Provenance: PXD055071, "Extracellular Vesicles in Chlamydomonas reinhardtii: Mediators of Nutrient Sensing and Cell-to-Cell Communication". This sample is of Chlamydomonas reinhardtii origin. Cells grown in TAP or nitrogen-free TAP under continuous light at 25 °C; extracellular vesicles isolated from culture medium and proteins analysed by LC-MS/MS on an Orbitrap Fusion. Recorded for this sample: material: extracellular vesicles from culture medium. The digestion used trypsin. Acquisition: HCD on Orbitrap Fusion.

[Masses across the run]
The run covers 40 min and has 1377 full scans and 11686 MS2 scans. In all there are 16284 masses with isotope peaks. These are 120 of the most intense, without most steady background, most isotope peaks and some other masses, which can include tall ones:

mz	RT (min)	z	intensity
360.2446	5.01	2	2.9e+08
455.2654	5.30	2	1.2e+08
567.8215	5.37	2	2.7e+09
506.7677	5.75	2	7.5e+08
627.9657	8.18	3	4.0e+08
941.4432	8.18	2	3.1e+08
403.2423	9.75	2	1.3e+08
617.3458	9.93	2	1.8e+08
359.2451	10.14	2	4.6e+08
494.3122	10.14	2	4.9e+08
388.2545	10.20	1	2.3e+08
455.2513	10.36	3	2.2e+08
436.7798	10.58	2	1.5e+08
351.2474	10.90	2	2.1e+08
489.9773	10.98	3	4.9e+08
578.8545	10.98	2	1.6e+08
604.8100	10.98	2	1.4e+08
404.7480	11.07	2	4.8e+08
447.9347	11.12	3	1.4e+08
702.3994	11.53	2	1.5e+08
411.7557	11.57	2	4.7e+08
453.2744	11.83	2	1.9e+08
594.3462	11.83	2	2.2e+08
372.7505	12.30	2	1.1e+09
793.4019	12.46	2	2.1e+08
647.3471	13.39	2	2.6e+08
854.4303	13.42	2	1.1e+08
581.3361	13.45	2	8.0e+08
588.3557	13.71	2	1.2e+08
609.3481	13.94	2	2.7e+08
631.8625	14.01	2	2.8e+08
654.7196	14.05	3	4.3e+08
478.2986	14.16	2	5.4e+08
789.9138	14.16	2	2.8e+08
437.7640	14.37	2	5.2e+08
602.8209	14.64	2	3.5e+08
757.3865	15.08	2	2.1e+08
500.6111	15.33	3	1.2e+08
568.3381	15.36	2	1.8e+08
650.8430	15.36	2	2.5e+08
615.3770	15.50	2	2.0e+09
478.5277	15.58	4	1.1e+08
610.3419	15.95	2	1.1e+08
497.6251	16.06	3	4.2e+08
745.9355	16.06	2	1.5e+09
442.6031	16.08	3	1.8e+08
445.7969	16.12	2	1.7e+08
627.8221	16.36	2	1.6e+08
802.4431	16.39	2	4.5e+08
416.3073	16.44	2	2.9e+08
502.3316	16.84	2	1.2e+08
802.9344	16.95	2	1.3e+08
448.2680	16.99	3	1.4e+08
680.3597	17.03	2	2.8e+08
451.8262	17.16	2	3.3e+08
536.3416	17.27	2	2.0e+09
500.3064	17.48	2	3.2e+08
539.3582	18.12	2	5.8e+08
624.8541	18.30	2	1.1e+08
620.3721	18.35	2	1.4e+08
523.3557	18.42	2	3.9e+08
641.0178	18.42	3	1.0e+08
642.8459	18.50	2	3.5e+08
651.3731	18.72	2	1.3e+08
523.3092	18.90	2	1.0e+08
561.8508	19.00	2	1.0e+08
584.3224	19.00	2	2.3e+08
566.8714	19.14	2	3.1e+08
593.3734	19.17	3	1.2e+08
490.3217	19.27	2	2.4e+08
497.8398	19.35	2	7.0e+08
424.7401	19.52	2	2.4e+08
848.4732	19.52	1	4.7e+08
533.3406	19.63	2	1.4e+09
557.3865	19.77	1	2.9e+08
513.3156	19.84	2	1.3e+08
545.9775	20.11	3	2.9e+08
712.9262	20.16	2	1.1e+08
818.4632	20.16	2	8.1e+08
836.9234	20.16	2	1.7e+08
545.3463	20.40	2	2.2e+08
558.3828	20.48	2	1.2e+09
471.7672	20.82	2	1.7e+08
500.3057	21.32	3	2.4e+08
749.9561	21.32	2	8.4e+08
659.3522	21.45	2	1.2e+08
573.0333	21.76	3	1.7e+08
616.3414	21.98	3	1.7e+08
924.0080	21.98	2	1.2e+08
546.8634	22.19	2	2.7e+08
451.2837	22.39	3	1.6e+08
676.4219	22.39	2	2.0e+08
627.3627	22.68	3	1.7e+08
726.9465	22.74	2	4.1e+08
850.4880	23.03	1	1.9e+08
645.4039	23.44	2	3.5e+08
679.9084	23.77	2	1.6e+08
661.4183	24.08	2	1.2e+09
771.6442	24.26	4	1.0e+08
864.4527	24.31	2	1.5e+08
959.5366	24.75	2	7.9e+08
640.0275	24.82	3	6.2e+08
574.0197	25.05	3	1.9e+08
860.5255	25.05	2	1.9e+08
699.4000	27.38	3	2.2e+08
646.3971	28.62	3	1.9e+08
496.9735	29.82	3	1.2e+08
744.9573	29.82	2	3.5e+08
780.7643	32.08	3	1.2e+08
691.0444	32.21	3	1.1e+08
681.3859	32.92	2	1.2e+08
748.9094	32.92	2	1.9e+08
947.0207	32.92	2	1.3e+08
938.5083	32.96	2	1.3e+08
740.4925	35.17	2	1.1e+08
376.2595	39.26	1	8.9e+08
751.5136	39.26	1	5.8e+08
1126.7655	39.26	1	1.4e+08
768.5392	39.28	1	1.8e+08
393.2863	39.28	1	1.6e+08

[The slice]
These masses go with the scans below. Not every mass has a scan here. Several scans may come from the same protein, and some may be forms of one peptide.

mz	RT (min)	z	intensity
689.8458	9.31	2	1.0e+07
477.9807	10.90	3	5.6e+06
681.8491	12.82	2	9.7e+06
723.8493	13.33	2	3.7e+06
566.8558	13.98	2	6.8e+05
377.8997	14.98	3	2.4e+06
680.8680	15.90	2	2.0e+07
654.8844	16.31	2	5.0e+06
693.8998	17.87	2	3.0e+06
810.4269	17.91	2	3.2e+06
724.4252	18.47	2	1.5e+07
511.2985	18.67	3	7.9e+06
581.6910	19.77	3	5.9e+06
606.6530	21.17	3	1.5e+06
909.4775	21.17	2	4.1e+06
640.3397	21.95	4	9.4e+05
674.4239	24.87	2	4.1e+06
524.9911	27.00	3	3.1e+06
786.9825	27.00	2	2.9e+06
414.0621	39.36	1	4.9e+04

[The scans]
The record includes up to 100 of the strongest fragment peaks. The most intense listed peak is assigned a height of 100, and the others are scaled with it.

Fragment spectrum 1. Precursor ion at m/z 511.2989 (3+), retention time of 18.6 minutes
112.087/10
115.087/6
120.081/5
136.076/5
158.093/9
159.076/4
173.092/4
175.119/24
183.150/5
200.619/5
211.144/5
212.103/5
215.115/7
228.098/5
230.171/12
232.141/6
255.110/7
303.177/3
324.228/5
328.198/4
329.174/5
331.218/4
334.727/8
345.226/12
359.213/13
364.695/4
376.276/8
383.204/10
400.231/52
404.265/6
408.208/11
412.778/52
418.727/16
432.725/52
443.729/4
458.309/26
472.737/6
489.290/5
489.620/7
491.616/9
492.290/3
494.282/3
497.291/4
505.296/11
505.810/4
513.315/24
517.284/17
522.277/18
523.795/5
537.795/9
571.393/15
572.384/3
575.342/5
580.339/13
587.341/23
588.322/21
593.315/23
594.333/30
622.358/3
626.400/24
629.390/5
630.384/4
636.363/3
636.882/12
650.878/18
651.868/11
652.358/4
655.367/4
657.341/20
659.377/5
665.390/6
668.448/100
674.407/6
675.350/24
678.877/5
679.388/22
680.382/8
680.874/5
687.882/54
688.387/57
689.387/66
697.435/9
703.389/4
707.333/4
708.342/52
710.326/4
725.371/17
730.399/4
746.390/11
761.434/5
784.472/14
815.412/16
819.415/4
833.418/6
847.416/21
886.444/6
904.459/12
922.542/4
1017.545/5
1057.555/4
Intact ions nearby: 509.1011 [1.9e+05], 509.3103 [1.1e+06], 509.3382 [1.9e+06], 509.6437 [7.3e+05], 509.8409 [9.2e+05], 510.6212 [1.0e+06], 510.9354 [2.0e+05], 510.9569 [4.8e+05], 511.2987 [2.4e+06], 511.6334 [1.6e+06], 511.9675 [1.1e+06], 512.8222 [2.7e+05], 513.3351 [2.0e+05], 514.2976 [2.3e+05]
Ion assignments:
175.12 → y1+ +R
232.14 → y2+ +G
345.23 → y3+ +L
458.31 → y4+ +L
571.39 → y5+ +L
668.45 → y6+ +P
334.73 → y6++
412.78 → y7++ +R
505.81 → y9++ +AD
587.34 → y10++ +Y
359.21 → b1+ +[TMT6plex]-E
522.28 → b2+ +Y
593.32 → b3+ +A
708.34 → b4+ +D
432.73 → b5++ +R
537.80 → b7++ +PL
594.33 → b8++ +L
650.88 → b9++ +L
679.39 → b10++ +G
158.09 → y1-NH3+
215.12 → y2-NH3+
328.20 → y3-NH3+
404.27 → y7-NH3++
922.54 → y8-NH3+
497.29 → y9-NH3++
847.42 → b5-NH3+
472.74 → b6-NH3++
1057.56 → b7-NH3+
331.22 → a1+
494.28 → a2+
505.30 → parent-H2O+++
183.15 → internal PL-CO
211.14 → internal PL
324.23 → internal PLL
112.09 → imm R-NH3
136.08 → imm Y
230.17 → tag ion
Hits:
  [TMT6plex]-EYADRPLLLGR [very high, 99%]
Probable second peptide in the scan: [TMT6plex]-ATDASASALLPGAR (3+, m/z 510.62): y3+ 303.18, y4+ 400.23, y5+ 513.32, b3+ 517.28, b4+ 588.32, y6+ 626.40, b5+ 675.35, y7+ 697.44, b6+ 746.39, y8+ 784.47, b7+ 833.42, b8+ 904.46, b9+ 1017.55

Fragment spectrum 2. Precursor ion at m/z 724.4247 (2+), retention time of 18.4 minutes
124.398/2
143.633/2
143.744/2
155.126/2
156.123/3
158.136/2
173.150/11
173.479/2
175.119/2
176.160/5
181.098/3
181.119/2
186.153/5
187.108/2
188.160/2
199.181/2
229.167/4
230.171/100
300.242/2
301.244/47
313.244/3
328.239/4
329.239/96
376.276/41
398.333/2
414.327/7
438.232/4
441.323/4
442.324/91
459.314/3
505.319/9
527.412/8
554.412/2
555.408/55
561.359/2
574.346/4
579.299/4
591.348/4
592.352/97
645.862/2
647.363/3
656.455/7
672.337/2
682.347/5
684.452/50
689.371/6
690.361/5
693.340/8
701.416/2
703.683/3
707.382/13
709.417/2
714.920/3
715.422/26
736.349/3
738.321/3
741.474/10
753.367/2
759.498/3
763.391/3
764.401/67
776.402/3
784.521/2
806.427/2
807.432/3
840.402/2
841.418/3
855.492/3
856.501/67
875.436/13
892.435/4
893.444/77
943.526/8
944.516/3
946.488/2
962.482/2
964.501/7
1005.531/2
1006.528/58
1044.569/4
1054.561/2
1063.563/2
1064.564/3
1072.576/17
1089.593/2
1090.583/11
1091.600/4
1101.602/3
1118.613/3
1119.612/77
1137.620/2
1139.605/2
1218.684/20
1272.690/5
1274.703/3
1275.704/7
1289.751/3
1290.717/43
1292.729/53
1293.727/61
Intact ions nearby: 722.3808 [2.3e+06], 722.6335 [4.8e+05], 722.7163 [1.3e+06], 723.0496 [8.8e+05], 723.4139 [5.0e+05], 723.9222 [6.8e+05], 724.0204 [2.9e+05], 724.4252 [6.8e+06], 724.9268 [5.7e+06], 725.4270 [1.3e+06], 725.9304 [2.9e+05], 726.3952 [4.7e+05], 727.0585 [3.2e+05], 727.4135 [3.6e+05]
Ion assignments:
376.28 → y1+ +K[TMT6plex]
505.32 → y2+ +E
592.35 → y3+ +S
707.38 → y4+ +D
764.40 → y5+ +G
893.44 → y6+ +E
1006.53 → y7+ +I
1119.61 → y8+ +L
329.24 → b1+ +[TMT6plex]-V
442.32 → b2+ +L
555.41 → b3+ +I
684.45 → b4+ +E
741.47 → b5+ +G
856.50 → b6+ +D
943.53 → b7+ +S
1072.58 → b8+ +E
574.35 → y3-H2O+
689.37 → y4-H2O+
875.44 → y6-H2O+
1101.60 → y8-H2O+
1054.56 → b8-H2O+
301.24 → a1+
414.33 → a2+
527.41 → a3+
656.46 → a4+
715.42 → parent-H2O++
230.17 → tag ion
Hits:
  [TMT6plex]-VLIEGDSEK[TMT6plex] [very high, 99%]

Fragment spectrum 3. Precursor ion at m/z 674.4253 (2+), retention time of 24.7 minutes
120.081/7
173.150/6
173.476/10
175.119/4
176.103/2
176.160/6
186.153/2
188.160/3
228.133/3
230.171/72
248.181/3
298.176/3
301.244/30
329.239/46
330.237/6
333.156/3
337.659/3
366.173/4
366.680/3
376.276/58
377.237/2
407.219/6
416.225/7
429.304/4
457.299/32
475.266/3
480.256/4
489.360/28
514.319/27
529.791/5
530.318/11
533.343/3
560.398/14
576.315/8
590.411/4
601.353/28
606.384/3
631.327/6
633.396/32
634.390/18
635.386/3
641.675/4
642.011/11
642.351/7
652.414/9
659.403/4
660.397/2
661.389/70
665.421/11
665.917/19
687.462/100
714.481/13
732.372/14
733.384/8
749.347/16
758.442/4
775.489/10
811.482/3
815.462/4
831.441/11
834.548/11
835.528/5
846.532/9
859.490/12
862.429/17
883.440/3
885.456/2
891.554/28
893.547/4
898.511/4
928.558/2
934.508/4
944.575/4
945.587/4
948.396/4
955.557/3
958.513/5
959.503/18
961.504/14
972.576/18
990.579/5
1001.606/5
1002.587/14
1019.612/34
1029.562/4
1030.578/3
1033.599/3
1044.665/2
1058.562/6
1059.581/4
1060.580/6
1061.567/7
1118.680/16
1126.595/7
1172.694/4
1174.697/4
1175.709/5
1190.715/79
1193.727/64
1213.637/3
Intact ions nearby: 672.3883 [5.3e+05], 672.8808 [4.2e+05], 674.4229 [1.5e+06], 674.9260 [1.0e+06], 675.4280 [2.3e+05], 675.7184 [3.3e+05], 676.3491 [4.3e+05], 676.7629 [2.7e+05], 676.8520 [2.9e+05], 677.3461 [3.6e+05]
Ion assignments:
376.28 → y1+ +K[TMT6plex]
489.36 → y2+ +I
590.41 → y3+ +T
687.46 → y4+ +P
891.55 → y6+ +GF
1019.61 → y7+ +Q
329.24 → b1+ +[TMT6plex]-V
457.30 → b2+ +Q
514.32 → b3+ +G
661.39 → b4+ +F
758.44 → b5+ +P
859.49 → b6+ +T
972.58 → b7+ +I
1001.61 → y7-H2O+
1002.59 → y7-NH3+
301.24 → a1+
429.30 → a2+
633.40 → a4+
944.58 → a7+
665.42 → parent-H2O++
665.92 → parent-NH3++
333.16 → internal QGF
120.08 → imm F
230.17 → tag ion
945.59 → a7+ 13C
Hits:
  [TMT6plex]-VQGFPTIK[TMT6plex] [very high, 99%]

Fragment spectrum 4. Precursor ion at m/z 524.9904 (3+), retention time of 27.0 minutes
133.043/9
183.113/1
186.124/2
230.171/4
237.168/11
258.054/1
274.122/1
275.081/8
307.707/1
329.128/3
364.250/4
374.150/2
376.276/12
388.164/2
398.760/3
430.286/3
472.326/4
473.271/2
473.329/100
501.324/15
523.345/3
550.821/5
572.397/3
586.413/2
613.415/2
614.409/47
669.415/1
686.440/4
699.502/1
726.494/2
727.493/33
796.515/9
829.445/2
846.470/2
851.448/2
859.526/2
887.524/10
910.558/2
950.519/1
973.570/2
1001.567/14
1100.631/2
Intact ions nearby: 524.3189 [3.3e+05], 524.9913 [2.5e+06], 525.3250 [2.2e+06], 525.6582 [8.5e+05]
Ion assignments:
376.28 → y1+ +K[TMT6plex]
473.33 → y2+ +P
237.17 → y2++
572.40 → y3+ +V
686.44 → y4+ +N
846.47 → y5+ +C[Carbamidomethyl]
430.29 → b2+ +[TMT6plex]-TV
501.32 → b3+ +A
614.41 → b4+ +L
727.49 → b5+ +L
887.52 → b6+ +C[Carbamidomethyl]
1001.57 → b7+ +N
1100.63 → b8+ +V
669.42 → y4-NH3+
829.45 → y5-NH3+
586.41 → a4+
699.50 → a5+
859.53 → a6+
973.57 → a7+
274.12 → internal LC[Carbamidomethyl]
275.08 → internal C[Carbamidomethyl]N
374.15 → internal C[Carbamidomethyl]NV
388.16 → internal LC[Carbamidomethyl]N
133.04 → imm C(cam)
230.17 → tag ion
Hits:
  [TMT6plex]-TVALLC[Carbamidomethyl]NVPK[TMT6plex] [very high, 99%]

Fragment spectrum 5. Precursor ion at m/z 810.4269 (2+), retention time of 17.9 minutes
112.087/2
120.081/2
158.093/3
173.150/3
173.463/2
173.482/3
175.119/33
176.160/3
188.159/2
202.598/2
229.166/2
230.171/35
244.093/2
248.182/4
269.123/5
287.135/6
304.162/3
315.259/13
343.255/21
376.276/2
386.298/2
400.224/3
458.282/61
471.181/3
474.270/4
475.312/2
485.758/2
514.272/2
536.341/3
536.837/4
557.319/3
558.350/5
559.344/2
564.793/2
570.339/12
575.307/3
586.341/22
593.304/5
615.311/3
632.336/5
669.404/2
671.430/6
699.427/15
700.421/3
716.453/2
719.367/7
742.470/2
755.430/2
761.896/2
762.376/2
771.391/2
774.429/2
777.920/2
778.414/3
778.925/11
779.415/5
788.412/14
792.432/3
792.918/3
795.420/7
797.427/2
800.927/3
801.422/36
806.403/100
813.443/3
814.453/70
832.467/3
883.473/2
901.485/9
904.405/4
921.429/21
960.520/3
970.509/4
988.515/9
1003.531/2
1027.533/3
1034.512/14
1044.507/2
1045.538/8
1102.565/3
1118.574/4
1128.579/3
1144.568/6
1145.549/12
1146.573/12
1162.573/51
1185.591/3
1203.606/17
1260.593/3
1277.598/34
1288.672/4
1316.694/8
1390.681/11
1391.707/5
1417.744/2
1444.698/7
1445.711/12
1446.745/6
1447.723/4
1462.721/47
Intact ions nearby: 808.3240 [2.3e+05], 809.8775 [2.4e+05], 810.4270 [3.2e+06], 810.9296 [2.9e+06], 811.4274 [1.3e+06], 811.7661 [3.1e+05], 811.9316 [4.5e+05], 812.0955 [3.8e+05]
Ion assignments:
175.12 → y1+ +R
304.16 → y2+ +E
474.27 → y4+ +GL
632.34 → y6+ +GT
719.37 → y7+ +S
806.40 → y8+ +S
921.43 → y9+ +D
1034.51 → y10+ +I
1162.57 → y11+ +Q
1277.60 → y12+ +D
343.26 → b1+ +[TMT6plex]-L
458.28 → b2+ +D
586.34 → b3+ +Q
699.43 → b4+ +I
814.45 → b5+ +D
901.49 → b6+ +S
988.52 → b7+ +S
1045.54 → b8+ +G
1203.61 → b10+ +TG
1316.69 → b11+ +L
158.09 → y1-NH3+
287.14 → y2-NH3+
400.22 → y3-NH3+
615.31 → y6-NH3+
904.41 → y9-NH3+
1144.57 → y11-H2O+
1145.55 → y11-NH3+
797.43 → b5-NH3+
883.47 → b6-H2O+
970.51 → b7-H2O+
1027.53 → b8-H2O+
1128.58 → b9-H2O+
1185.59 → b10-H2O+
315.26 → a1+
558.35 → a3+
671.43 → a4+
960.52 → a7+
801.42 → parent-H2O++
244.09 → internal DQ
112.09 → imm R-NH3
230.17 → tag ion
Hits:
  [TMT6plex]-LDQIDSSGTGLER [very high, 99%]

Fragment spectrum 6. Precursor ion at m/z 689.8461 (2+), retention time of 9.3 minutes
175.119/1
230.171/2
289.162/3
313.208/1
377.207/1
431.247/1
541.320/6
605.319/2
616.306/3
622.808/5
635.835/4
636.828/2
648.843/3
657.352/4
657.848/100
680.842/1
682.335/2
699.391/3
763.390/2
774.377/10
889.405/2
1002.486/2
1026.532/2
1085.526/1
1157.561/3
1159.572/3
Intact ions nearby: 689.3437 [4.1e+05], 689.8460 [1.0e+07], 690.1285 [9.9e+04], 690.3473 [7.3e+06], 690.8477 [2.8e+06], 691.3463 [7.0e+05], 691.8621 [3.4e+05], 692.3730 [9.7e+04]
Ion assignments:
175.12 → y1+ +R
289.16 → y3+ +GG
616.31 → y6+ +PTE
774.38 → y8+ +GT
889.41 → y9+ +D
1002.49 → y10+ +L
377.21 → b1+ +[TMT6plex]-M[Oxidation]
605.32 → b3+ +LD
763.39 → b5+ +GT
541.32 → b3-CH4SO+
699.39 → b5-CH4SO+
1026.53 → b8-CH4SO+
657.85 → parent-CH4SO++
680.84 → parent-H2O++
230.17 → tag ion
Hits:
  [TMT6plex]-M[Oxidation]LDGTPTEGGR [very high, 99%]

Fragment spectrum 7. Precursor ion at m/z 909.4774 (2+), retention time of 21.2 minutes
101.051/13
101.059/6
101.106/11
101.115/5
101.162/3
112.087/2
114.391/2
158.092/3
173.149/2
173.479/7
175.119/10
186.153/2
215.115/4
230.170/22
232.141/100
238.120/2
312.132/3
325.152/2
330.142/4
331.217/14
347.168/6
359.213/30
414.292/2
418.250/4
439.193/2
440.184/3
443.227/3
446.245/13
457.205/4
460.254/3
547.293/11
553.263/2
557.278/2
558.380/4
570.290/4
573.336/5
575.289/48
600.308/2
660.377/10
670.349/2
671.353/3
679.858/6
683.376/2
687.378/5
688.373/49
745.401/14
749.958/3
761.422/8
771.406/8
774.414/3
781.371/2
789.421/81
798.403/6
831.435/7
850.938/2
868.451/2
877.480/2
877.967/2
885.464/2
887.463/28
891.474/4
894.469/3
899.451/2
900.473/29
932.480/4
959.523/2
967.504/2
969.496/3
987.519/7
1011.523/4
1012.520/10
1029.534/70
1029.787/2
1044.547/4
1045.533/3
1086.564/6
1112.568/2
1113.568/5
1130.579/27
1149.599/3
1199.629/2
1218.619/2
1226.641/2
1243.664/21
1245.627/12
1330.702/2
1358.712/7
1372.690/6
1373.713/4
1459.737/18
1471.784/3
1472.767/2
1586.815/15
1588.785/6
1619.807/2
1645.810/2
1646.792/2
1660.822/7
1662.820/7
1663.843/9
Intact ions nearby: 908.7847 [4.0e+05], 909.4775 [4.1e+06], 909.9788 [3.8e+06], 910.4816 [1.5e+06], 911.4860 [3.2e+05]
Ion assignments:
175.12 → y1+ +R
232.14 → y2+ +G
347.17 → y3+ +D
460.25 → y4+ +L
573.34 → y5+ +L
687.38 → y6+ +N
774.41 → y7+ +S
831.44 → y8+ +G
932.48 → y9+ +T
1029.53 → y10+ +P
1130.58 → y11+ +T
1243.66 → y12+ +L
1459.74 → y14+ +SE
359.21 → b1+ +[TMT6plex]-E
446.25 → b2+ +S
575.29 → b3+ +E
688.37 → b4+ +L
789.42 → b5+ +T
987.52 → b7+ +PT
1044.55 → b8+ +G
1245.63 → b10+ +SN
1358.71 → b11+ +L
1471.78 → b12+ +L
1586.82 → b13+ +D
158.09 → y1-NH3+
215.12 → y2-NH3+
330.14 → y3-NH3+
443.23 → y4-NH3+
1011.52 → y10-H2O+
1112.57 → y11-H2O+
1226.64 → y12-NH3+
557.28 → b3-H2O+
771.41 → b5-H2O+
1113.57 → b9-H2O+
331.22 → a1+
418.25 → a2+
547.29 → a3+
660.38 → a4+
761.42 → a5+
959.52 → a7+
1330.70 → a11+
900.47 → parent-H2O++
457.21 → internal PTGSN
570.29 → internal PTGSNL
112.09 → imm R-NH3
230.17 → tag ion
Hits:
  [TMT6plex]-ESELTPTGSNLLDGR [very high, 99%]

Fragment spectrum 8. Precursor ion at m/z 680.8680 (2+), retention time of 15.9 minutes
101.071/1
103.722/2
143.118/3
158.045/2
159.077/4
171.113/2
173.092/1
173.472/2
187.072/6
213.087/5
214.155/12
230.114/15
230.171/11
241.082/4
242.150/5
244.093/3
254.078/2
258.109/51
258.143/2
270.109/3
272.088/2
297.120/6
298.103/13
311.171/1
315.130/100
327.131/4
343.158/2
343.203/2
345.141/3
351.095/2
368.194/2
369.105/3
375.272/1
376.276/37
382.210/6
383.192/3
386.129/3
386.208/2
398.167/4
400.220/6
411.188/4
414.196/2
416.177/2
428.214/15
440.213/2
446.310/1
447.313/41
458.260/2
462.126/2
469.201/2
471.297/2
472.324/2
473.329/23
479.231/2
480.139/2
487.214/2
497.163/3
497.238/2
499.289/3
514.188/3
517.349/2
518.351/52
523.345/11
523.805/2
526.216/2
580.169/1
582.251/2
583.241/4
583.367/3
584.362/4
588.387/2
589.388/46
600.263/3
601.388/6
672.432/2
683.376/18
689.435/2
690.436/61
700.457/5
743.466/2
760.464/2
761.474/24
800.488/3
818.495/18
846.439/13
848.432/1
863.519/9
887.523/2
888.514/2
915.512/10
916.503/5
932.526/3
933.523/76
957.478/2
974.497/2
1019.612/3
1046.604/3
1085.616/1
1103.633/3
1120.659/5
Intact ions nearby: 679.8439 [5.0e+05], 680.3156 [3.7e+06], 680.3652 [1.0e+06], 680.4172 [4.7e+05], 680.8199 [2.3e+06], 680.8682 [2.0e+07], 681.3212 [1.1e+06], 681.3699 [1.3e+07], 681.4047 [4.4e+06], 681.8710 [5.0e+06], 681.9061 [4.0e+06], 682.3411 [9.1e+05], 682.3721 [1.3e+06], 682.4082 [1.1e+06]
Ion assignments:
376.28 → y1+ +K[TMT6plex]
447.31 → y2+ +A
518.35 → y3+ +A
1046.60 → y9+
523.81 → y9++
187.07 → b2+ +[Acetyl]-SG
315.13 → b3+ +Q
297.12 → b3-H2O+
298.10 → b3-NH3+
159.08 → a2+
242.15 → internal GAI
343.16 → internal AEAA
101.07 → imm Q
230.17 → tag ion
Hits:
  [Acetyl]-SGQSGAIAEAAK[TMT6plex] [high, 85%]

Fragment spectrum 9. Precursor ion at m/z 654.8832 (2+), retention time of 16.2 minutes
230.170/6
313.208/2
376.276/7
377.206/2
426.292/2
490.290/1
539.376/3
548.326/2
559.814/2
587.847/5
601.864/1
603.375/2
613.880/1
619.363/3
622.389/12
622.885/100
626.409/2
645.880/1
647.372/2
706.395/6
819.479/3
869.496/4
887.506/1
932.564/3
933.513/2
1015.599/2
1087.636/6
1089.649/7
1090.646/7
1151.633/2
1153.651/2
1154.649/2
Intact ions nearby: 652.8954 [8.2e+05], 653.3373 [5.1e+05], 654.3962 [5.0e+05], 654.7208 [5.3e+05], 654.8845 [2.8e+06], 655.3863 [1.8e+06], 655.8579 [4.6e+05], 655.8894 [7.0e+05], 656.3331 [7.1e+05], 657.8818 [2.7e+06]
Ion assignments:
376.28 → y1+ +K[TMT6plex]
548.33 → y3+ +GD
619.36 → y4+ +A
706.40 → y5+ +S
819.48 → y6+ +L
932.56 → y7+ +L
377.21 → b1+ +[TMT6plex]-M[Oxidation]
490.29 → b2+ +L
603.38 → b3+ +L
426.29 → b2-CH4SO+
539.38 → b3-CH4SO+
626.41 → b4-CH4SO+
869.50 → b7-CH4SO+
622.89 → parent-CH4SO++
645.88 → parent-H2O++
230.17 → tag ion
Hits:
  [TMT6plex]-M[Oxidation]LLSAGDK[TMT6plex] [very high, 99%]

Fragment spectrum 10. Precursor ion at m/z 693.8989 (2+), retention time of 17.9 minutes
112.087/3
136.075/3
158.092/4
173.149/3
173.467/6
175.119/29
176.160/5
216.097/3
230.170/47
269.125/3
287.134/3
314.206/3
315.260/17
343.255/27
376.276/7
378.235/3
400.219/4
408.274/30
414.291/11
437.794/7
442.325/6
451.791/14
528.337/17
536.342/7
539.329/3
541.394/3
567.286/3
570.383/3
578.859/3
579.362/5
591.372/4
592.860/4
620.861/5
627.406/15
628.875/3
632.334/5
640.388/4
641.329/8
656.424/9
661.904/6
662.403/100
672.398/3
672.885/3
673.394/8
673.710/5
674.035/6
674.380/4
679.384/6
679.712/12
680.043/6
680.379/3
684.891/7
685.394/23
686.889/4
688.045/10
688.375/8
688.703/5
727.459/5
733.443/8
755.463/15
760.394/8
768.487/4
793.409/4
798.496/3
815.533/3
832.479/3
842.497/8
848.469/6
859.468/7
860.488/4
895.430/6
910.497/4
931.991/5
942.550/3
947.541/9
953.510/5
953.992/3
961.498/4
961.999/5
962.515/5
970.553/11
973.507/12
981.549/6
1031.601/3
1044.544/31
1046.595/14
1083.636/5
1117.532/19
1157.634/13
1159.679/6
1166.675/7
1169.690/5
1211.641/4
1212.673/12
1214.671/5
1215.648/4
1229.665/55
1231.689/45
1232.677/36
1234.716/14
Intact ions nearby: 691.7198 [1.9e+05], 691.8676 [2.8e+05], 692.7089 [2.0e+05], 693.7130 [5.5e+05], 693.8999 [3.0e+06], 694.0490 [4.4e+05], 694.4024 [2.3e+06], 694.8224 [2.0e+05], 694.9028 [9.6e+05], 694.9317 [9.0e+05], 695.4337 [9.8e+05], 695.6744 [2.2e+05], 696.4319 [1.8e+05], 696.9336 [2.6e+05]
Ion assignments:
175.12 → y1+ +R
632.33 → y5+
760.39 → y6+ +Q
859.47 → y7+ +V
973.51 → y8+ +N
1044.54 → y9+ +A
343.26 → b1+ +[TMT6plex]-L
414.29 → b2+ +A
528.34 → b3+ +N
627.41 → b4+ +V
755.46 → b5+ +Q
842.50 → b6+ +S
970.55 → b7+ +Q
1083.64 → b8+ +L
1212.67 → b9+ +E
158.09 → y1-NH3+
287.13 → y2-NH3+
400.22 → y3-NH3+
315.26 → a1+
684.89 → parent-H2O++
112.09 → imm R-NH3
230.17 → tag ion
Hits:
  [TMT6plex]-LANVQSQLER [very high, 99%]

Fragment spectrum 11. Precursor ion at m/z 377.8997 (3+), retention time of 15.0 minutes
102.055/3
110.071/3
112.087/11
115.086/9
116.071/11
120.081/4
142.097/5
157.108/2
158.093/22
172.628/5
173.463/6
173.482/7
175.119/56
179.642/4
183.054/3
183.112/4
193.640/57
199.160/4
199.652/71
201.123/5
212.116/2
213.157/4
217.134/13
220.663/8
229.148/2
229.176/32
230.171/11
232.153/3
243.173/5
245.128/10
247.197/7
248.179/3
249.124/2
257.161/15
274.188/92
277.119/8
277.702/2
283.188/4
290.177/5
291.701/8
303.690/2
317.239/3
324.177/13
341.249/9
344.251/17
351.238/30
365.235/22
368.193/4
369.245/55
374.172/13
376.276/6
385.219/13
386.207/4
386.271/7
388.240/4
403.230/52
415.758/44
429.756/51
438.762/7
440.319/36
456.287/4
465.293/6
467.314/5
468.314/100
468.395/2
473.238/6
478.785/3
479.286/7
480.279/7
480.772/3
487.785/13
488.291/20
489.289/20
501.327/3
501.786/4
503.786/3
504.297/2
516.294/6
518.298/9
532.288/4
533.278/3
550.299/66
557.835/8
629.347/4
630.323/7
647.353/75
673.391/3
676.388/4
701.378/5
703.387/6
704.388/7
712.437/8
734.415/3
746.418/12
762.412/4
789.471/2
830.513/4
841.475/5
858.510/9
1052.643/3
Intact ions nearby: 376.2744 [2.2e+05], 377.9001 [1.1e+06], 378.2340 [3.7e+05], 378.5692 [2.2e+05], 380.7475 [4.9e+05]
Ion assignments:
175.12 → y1+ +R
274.19 → y2+ +V
403.23 → y3+ +E
550.30 → y4+ +F
647.35 → y5+ +P
324.18 → y5++
746.42 → y6+ +V
386.27 → b1+ +[TMT6plex]-R
193.64 → b1++
243.17 → b2++ +V
291.70 → b3++ +P
365.24 → b4++ +F
858.51 → b5+ +E
429.76 → b5++
479.29 → b6++ +V
157.11 → y1-H2O+
158.09 → y1-NH3+
257.16 → y2-NH3+
385.22 → y3-H2O+
386.21 → y3-NH3+
532.29 → y4-H2O+
533.28 → y4-NH3+
629.35 → y5-H2O+
630.32 → y5-NH3+
468.31 → b2-NH3+
283.19 → b3-NH3++
712.44 → b4-NH3+
841.48 → b5-NH3+
830.51 → a5+
217.13 → internal PF-CO
245.13 → internal PF
249.12 → internal FE-CO
277.12 → internal FE
374.17 → internal PFE
473.24 → internal VPFE
102.06 → imm E
112.09 → imm R-NH3
120.08 → imm F
230.17 → tag ion
Hits:
  [TMT6plex]-RVPFEVR [very high, 99%]

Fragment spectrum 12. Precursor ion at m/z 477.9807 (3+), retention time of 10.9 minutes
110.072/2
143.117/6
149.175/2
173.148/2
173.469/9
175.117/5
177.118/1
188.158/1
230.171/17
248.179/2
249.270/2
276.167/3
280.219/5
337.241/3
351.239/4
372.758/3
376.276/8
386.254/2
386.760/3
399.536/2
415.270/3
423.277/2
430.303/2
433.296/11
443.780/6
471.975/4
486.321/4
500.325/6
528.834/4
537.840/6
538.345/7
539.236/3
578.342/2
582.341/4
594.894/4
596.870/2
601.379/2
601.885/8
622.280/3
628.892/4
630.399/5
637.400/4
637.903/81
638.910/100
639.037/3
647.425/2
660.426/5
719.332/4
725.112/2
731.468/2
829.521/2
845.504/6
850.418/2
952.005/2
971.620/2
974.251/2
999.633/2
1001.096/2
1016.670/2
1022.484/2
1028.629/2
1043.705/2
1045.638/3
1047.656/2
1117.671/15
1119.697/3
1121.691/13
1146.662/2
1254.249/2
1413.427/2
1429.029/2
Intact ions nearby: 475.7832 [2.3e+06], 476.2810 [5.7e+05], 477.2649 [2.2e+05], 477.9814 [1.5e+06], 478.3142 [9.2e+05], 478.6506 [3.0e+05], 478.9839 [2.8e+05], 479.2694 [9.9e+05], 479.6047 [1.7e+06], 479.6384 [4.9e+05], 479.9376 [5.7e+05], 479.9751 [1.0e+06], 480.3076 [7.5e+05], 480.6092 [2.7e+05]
Ion assignments:
376.28 → y1+ +K[TMT6plex]
433.30 → y2+ +G
660.43 → y5+ +GGL
731.47 → y6+ +A
845.50 → y8+ +GG
351.24 → b3++ +[TMT6plex]-K[TMT6plex]GG
386.76 → b4++ +A
829.52 → b5+ +G
415.27 → b5++
443.78 → b6++ +G
999.63 → b7+ +L
500.33 → b7++
528.83 → b8++ +G
471.98 → parent-H2O+++
230.17 → tag ion
Hits:
  [TMT6plex]-K[TMT6plex]GGAGGLGK[TMT6plex] [high, 90%]

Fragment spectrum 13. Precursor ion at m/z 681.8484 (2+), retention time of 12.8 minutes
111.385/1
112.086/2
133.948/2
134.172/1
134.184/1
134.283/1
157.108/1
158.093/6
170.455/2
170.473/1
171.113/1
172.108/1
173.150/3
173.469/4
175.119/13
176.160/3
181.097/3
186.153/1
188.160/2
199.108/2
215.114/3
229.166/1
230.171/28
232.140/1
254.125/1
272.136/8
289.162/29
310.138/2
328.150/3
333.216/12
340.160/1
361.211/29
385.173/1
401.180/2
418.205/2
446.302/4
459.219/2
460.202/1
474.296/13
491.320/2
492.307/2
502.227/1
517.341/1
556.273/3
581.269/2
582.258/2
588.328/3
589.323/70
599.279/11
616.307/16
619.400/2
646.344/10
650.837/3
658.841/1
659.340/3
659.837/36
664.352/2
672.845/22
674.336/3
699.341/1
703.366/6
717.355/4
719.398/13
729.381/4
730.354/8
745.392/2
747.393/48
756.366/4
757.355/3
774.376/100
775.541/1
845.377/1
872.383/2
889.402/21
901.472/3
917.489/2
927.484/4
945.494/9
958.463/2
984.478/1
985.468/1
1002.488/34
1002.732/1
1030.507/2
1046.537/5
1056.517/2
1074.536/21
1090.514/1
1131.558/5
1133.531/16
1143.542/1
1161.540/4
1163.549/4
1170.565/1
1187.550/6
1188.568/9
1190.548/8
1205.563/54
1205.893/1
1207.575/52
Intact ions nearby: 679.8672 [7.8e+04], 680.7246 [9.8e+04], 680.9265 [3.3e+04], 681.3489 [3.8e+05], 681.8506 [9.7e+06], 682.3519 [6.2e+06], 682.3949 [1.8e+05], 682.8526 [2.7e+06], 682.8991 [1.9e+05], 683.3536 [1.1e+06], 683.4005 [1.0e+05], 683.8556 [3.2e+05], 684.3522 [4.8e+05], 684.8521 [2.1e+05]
Against scan 6, this peptide measures about 16.00 Da lighter. Recurring here: that scan's y1+, y3+, y6+, y8+, y9+ and y10+. Shifted by that mass: scan 6's b1+ to 361.21, b3+ to 589.32, b5+ to 747.39.
Ion assignments:
175.12 → y1+ +R
232.14 → y2+ +G
289.16 → y3+ +G
418.21 → y4+ +E
616.31 → y6+ +PT
717.36 → y7+ +T
774.38 → y8+ +G
889.40 → y9+ +D
1002.49 → y10+ +L
361.21 → b1+ +[TMT6plex]-M
474.30 → b2+ +L
589.32 → b3+ +D
646.34 → b4+ +G
747.39 → b5+ +T
945.49 → b7+ +PT
1074.54 → b8+ +E
1131.56 → b9+ +G
157.11 → y1-H2O+
158.09 → y1-NH3+
215.11 → y2-NH3+
272.14 → y3-NH3+
401.18 → y4-NH3+
502.23 → y5-NH3+
599.28 → y6-NH3+
699.34 → y7-H2O+
756.37 → y8-H2O+
757.36 → y8-NH3+
872.38 → y9-NH3+
984.48 → y10-H2O+
985.47 → y10-NH3+
729.38 → b5-H2O+
927.48 → b7-H2O+
1056.52 → b8-H2O+
1170.57 → b10-H2O+
333.22 → a1+
446.30 → a2+
719.40 → a5+
1046.54 → a8+
672.85 → parent-H2O++
171.11 → internal TP-CO
181.10 → internal TP-H2O
199.11 → internal TP
310.14 → internal PTE-H2O
328.15 → internal PTE
385.17 → internal PTEG
112.09 → imm R-NH3
230.17 → tag ion
Hits:
  [TMT6plex]-MLDGTPTEGGR [very high, 99%]

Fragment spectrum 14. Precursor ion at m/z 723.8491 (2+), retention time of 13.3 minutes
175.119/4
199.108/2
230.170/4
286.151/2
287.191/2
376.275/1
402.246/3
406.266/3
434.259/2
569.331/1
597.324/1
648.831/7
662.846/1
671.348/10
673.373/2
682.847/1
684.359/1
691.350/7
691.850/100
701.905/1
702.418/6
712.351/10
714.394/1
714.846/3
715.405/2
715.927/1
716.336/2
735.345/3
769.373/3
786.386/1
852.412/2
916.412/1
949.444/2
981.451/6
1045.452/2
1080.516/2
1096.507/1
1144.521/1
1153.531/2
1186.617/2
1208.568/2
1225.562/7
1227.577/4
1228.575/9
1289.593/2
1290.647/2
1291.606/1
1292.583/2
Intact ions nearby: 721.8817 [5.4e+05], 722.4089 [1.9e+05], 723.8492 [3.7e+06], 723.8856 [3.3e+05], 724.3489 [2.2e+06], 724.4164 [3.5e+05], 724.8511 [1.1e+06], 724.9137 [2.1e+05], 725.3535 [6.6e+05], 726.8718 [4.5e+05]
Ion assignments:
175.12 → y1+ +R
402.25 → y3+ +VQ
735.35 → y6+ +GM[Oxidation]E
287.19 → b1+ +[TMT6plex]-G
434.26 → b2+ +F
597.32 → b3+ +Y
712.35 → b4+ +D
769.37 → b5+ +G
916.41 → b6+ +M[Oxidation]
1045.45 → b7+ +E
1144.52 → b8+ +V
286.15 → y2-NH3+
671.35 → y6-CH4SO+
949.44 → y8-CH4SO+
1096.51 → y9-CH4SO+
852.41 → b6-CH4SO+
981.45 → b7-CH4SO+
1080.52 → b8-CH4SO+
406.27 → a2+
569.33 → a3+
684.36 → a4+
691.85 → parent-CH4SO++
714.85 → parent-H2O++
230.17 → tag ion
Hits:
  [TMT6plex]-GFYDGM[Oxidation]EVQR [very high, 99%]

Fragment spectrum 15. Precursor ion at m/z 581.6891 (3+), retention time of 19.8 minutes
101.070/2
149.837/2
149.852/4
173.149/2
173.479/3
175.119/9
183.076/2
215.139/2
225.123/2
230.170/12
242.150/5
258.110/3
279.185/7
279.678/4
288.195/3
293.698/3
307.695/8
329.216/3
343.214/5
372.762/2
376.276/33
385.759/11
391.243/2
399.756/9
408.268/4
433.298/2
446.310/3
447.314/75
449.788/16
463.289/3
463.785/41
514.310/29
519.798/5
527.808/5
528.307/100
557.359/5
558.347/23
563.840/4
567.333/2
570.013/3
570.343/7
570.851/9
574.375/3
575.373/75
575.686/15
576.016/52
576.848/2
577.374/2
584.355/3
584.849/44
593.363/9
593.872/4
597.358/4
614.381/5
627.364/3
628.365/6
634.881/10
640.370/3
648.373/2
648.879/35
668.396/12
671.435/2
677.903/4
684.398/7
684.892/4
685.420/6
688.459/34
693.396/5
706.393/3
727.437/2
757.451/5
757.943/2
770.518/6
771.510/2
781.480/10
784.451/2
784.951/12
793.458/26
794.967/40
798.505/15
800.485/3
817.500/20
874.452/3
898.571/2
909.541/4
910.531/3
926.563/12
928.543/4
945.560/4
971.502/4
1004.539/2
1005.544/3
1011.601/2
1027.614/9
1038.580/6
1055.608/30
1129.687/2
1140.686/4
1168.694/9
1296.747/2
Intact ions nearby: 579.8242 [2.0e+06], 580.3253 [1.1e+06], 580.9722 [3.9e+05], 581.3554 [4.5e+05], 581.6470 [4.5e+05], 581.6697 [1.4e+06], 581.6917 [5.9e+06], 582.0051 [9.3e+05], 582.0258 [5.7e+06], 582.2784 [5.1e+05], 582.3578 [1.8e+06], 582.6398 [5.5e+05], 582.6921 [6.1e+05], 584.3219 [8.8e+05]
Ion assignments:
376.28 → y1+ +K[TMT6plex]
447.31 → y2+ +A
575.37 → y3+ +Q
688.46 → y4+ +L
817.50 → y5+ +E
945.56 → y6+ +Q
1129.69 → y8+ +AL
614.38 → b3+ +[TMT6plex]-RVE
307.70 → b3++
685.42 → b4+ +A
343.21 → b4++
798.51 → b5+ +L
399.76 → b5++
926.56 → b6+ +Q
463.79 → b6++
1055.61 → b7+ +E
528.31 → b7++
1168.69 → b8+ +L
584.85 → b8++
1296.75 → b9+ +Q
648.88 → b9++
684.40 → b10++ +A
557.36 → y3-H2O+
558.35 → y3-NH3+
279.68 → y3-NH3++
671.44 → y4-NH3+
597.36 → b3-NH3+
668.40 → b4-NH3+
781.48 → b5-NH3+
391.24 → b5-NH3++
909.54 → b6-NH3+
1038.58 → b7-NH3+
519.80 → b7-NH3++
640.37 → b9-NH3++
898.57 → a6+
1027.61 → a7+
575.69 → parent-H2O+++
576.02 → parent-NH3+++
242.15 → internal LQ
258.11 → internal QE
101.07 → imm Q
230.17 → tag ion
Hits:
  [TMT6plex]-RVEALQELQAK[TMT6plex] [very high, 99%]

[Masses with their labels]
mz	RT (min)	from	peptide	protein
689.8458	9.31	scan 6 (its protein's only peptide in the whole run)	[TMT6plex]-M[Oxidation]LDGTPTEGGR	Peptidase M11 gametolysin domain-containing protein (A0A2K3DEM9) (rests on one peptide)
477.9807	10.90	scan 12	[TMT6plex]-K[TMT6plex]GGAGGLGK[TMT6plex]	Uncharacterized protein (A8JG73)
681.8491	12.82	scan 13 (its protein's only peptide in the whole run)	[TMT6plex]-MLDGTPTEGGR	Peptidase M11 gametolysin domain-containing protein (A0A2K3DEM9) (rests on one peptide)
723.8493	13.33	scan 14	[TMT6plex]-GFYDGM[Oxidation]EVQR	peptidylprolyl isomerase (A8IRU6)
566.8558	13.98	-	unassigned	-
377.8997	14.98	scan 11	[TMT6plex]-RVPFEVR	peptidylprolyl isomerase (A8IRU6)
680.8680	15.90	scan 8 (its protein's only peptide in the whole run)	[Acetyl]-SGQSGAIAEAAK[TMT6plex]	Profilin (A8JFA1) (rests on one peptide)
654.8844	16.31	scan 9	[TMT6plex]-M[Oxidation]LLSAGDK[TMT6plex]	Uncharacterized protein (A8JG73)
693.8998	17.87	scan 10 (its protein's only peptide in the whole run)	[TMT6plex]-LANVQSQLER	ATP-dependent RNA helicase (A0A2K3DIM4) (rests on one peptide)
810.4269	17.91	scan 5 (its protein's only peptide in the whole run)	[TMT6plex]-LDQIDSSGTGLER	Uncharacterized protein (A0A2K3D413) (rests on one peptide)
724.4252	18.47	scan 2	[TMT6plex]-VLIEGDSEK[TMT6plex]	Uncharacterized protein (A8JG73)
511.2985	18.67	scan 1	[TMT6plex]-EYADRPLLLGR	peptidylprolyl isomerase (A8IRU6)
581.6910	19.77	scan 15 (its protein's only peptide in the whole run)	[TMT6plex]-RVEALQELQAK[TMT6plex]	Uncharacterized protein (A8J513) (rests on one peptide)
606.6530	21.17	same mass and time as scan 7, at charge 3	[TMT6plex]-ESELTPTGSNLLDGR	peptidylprolyl isomerase (A8IRU6)
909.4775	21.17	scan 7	[TMT6plex]-ESELTPTGSNLLDGR	peptidylprolyl isomerase (A8IRU6)
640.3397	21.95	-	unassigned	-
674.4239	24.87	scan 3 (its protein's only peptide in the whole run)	[TMT6plex]-VQGFPTIK[TMT6plex]	protein disulfide-isomerase (A8IHI1) (rests on one peptide)
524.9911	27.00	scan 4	[TMT6plex]-TVALLC[Carbamidomethyl]NVPK[TMT6plex]	Uncharacterized protein (A8JG73)
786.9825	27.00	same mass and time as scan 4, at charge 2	[TMT6plex]-TVALLC[Carbamidomethyl]NVPK[TMT6plex]	Uncharacterized protein (A8JG73)
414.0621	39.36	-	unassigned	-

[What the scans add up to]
- Scans 1, 7, 11 and 14: 4 peptides of peptidylprolyl isomerase (CHLRE_03g189800v5, A8IRU6). These scans cover residues 208-218, 262-271, 299-305 and 360-374 of its 413 residues.
- Scans 2, 4, 9 and 12: 4 peptides of Uncharacterized protein (CHLRE_05g233050v5, A8JG73). These scans cover residues 63-89 and 127-135 of its 180 residues.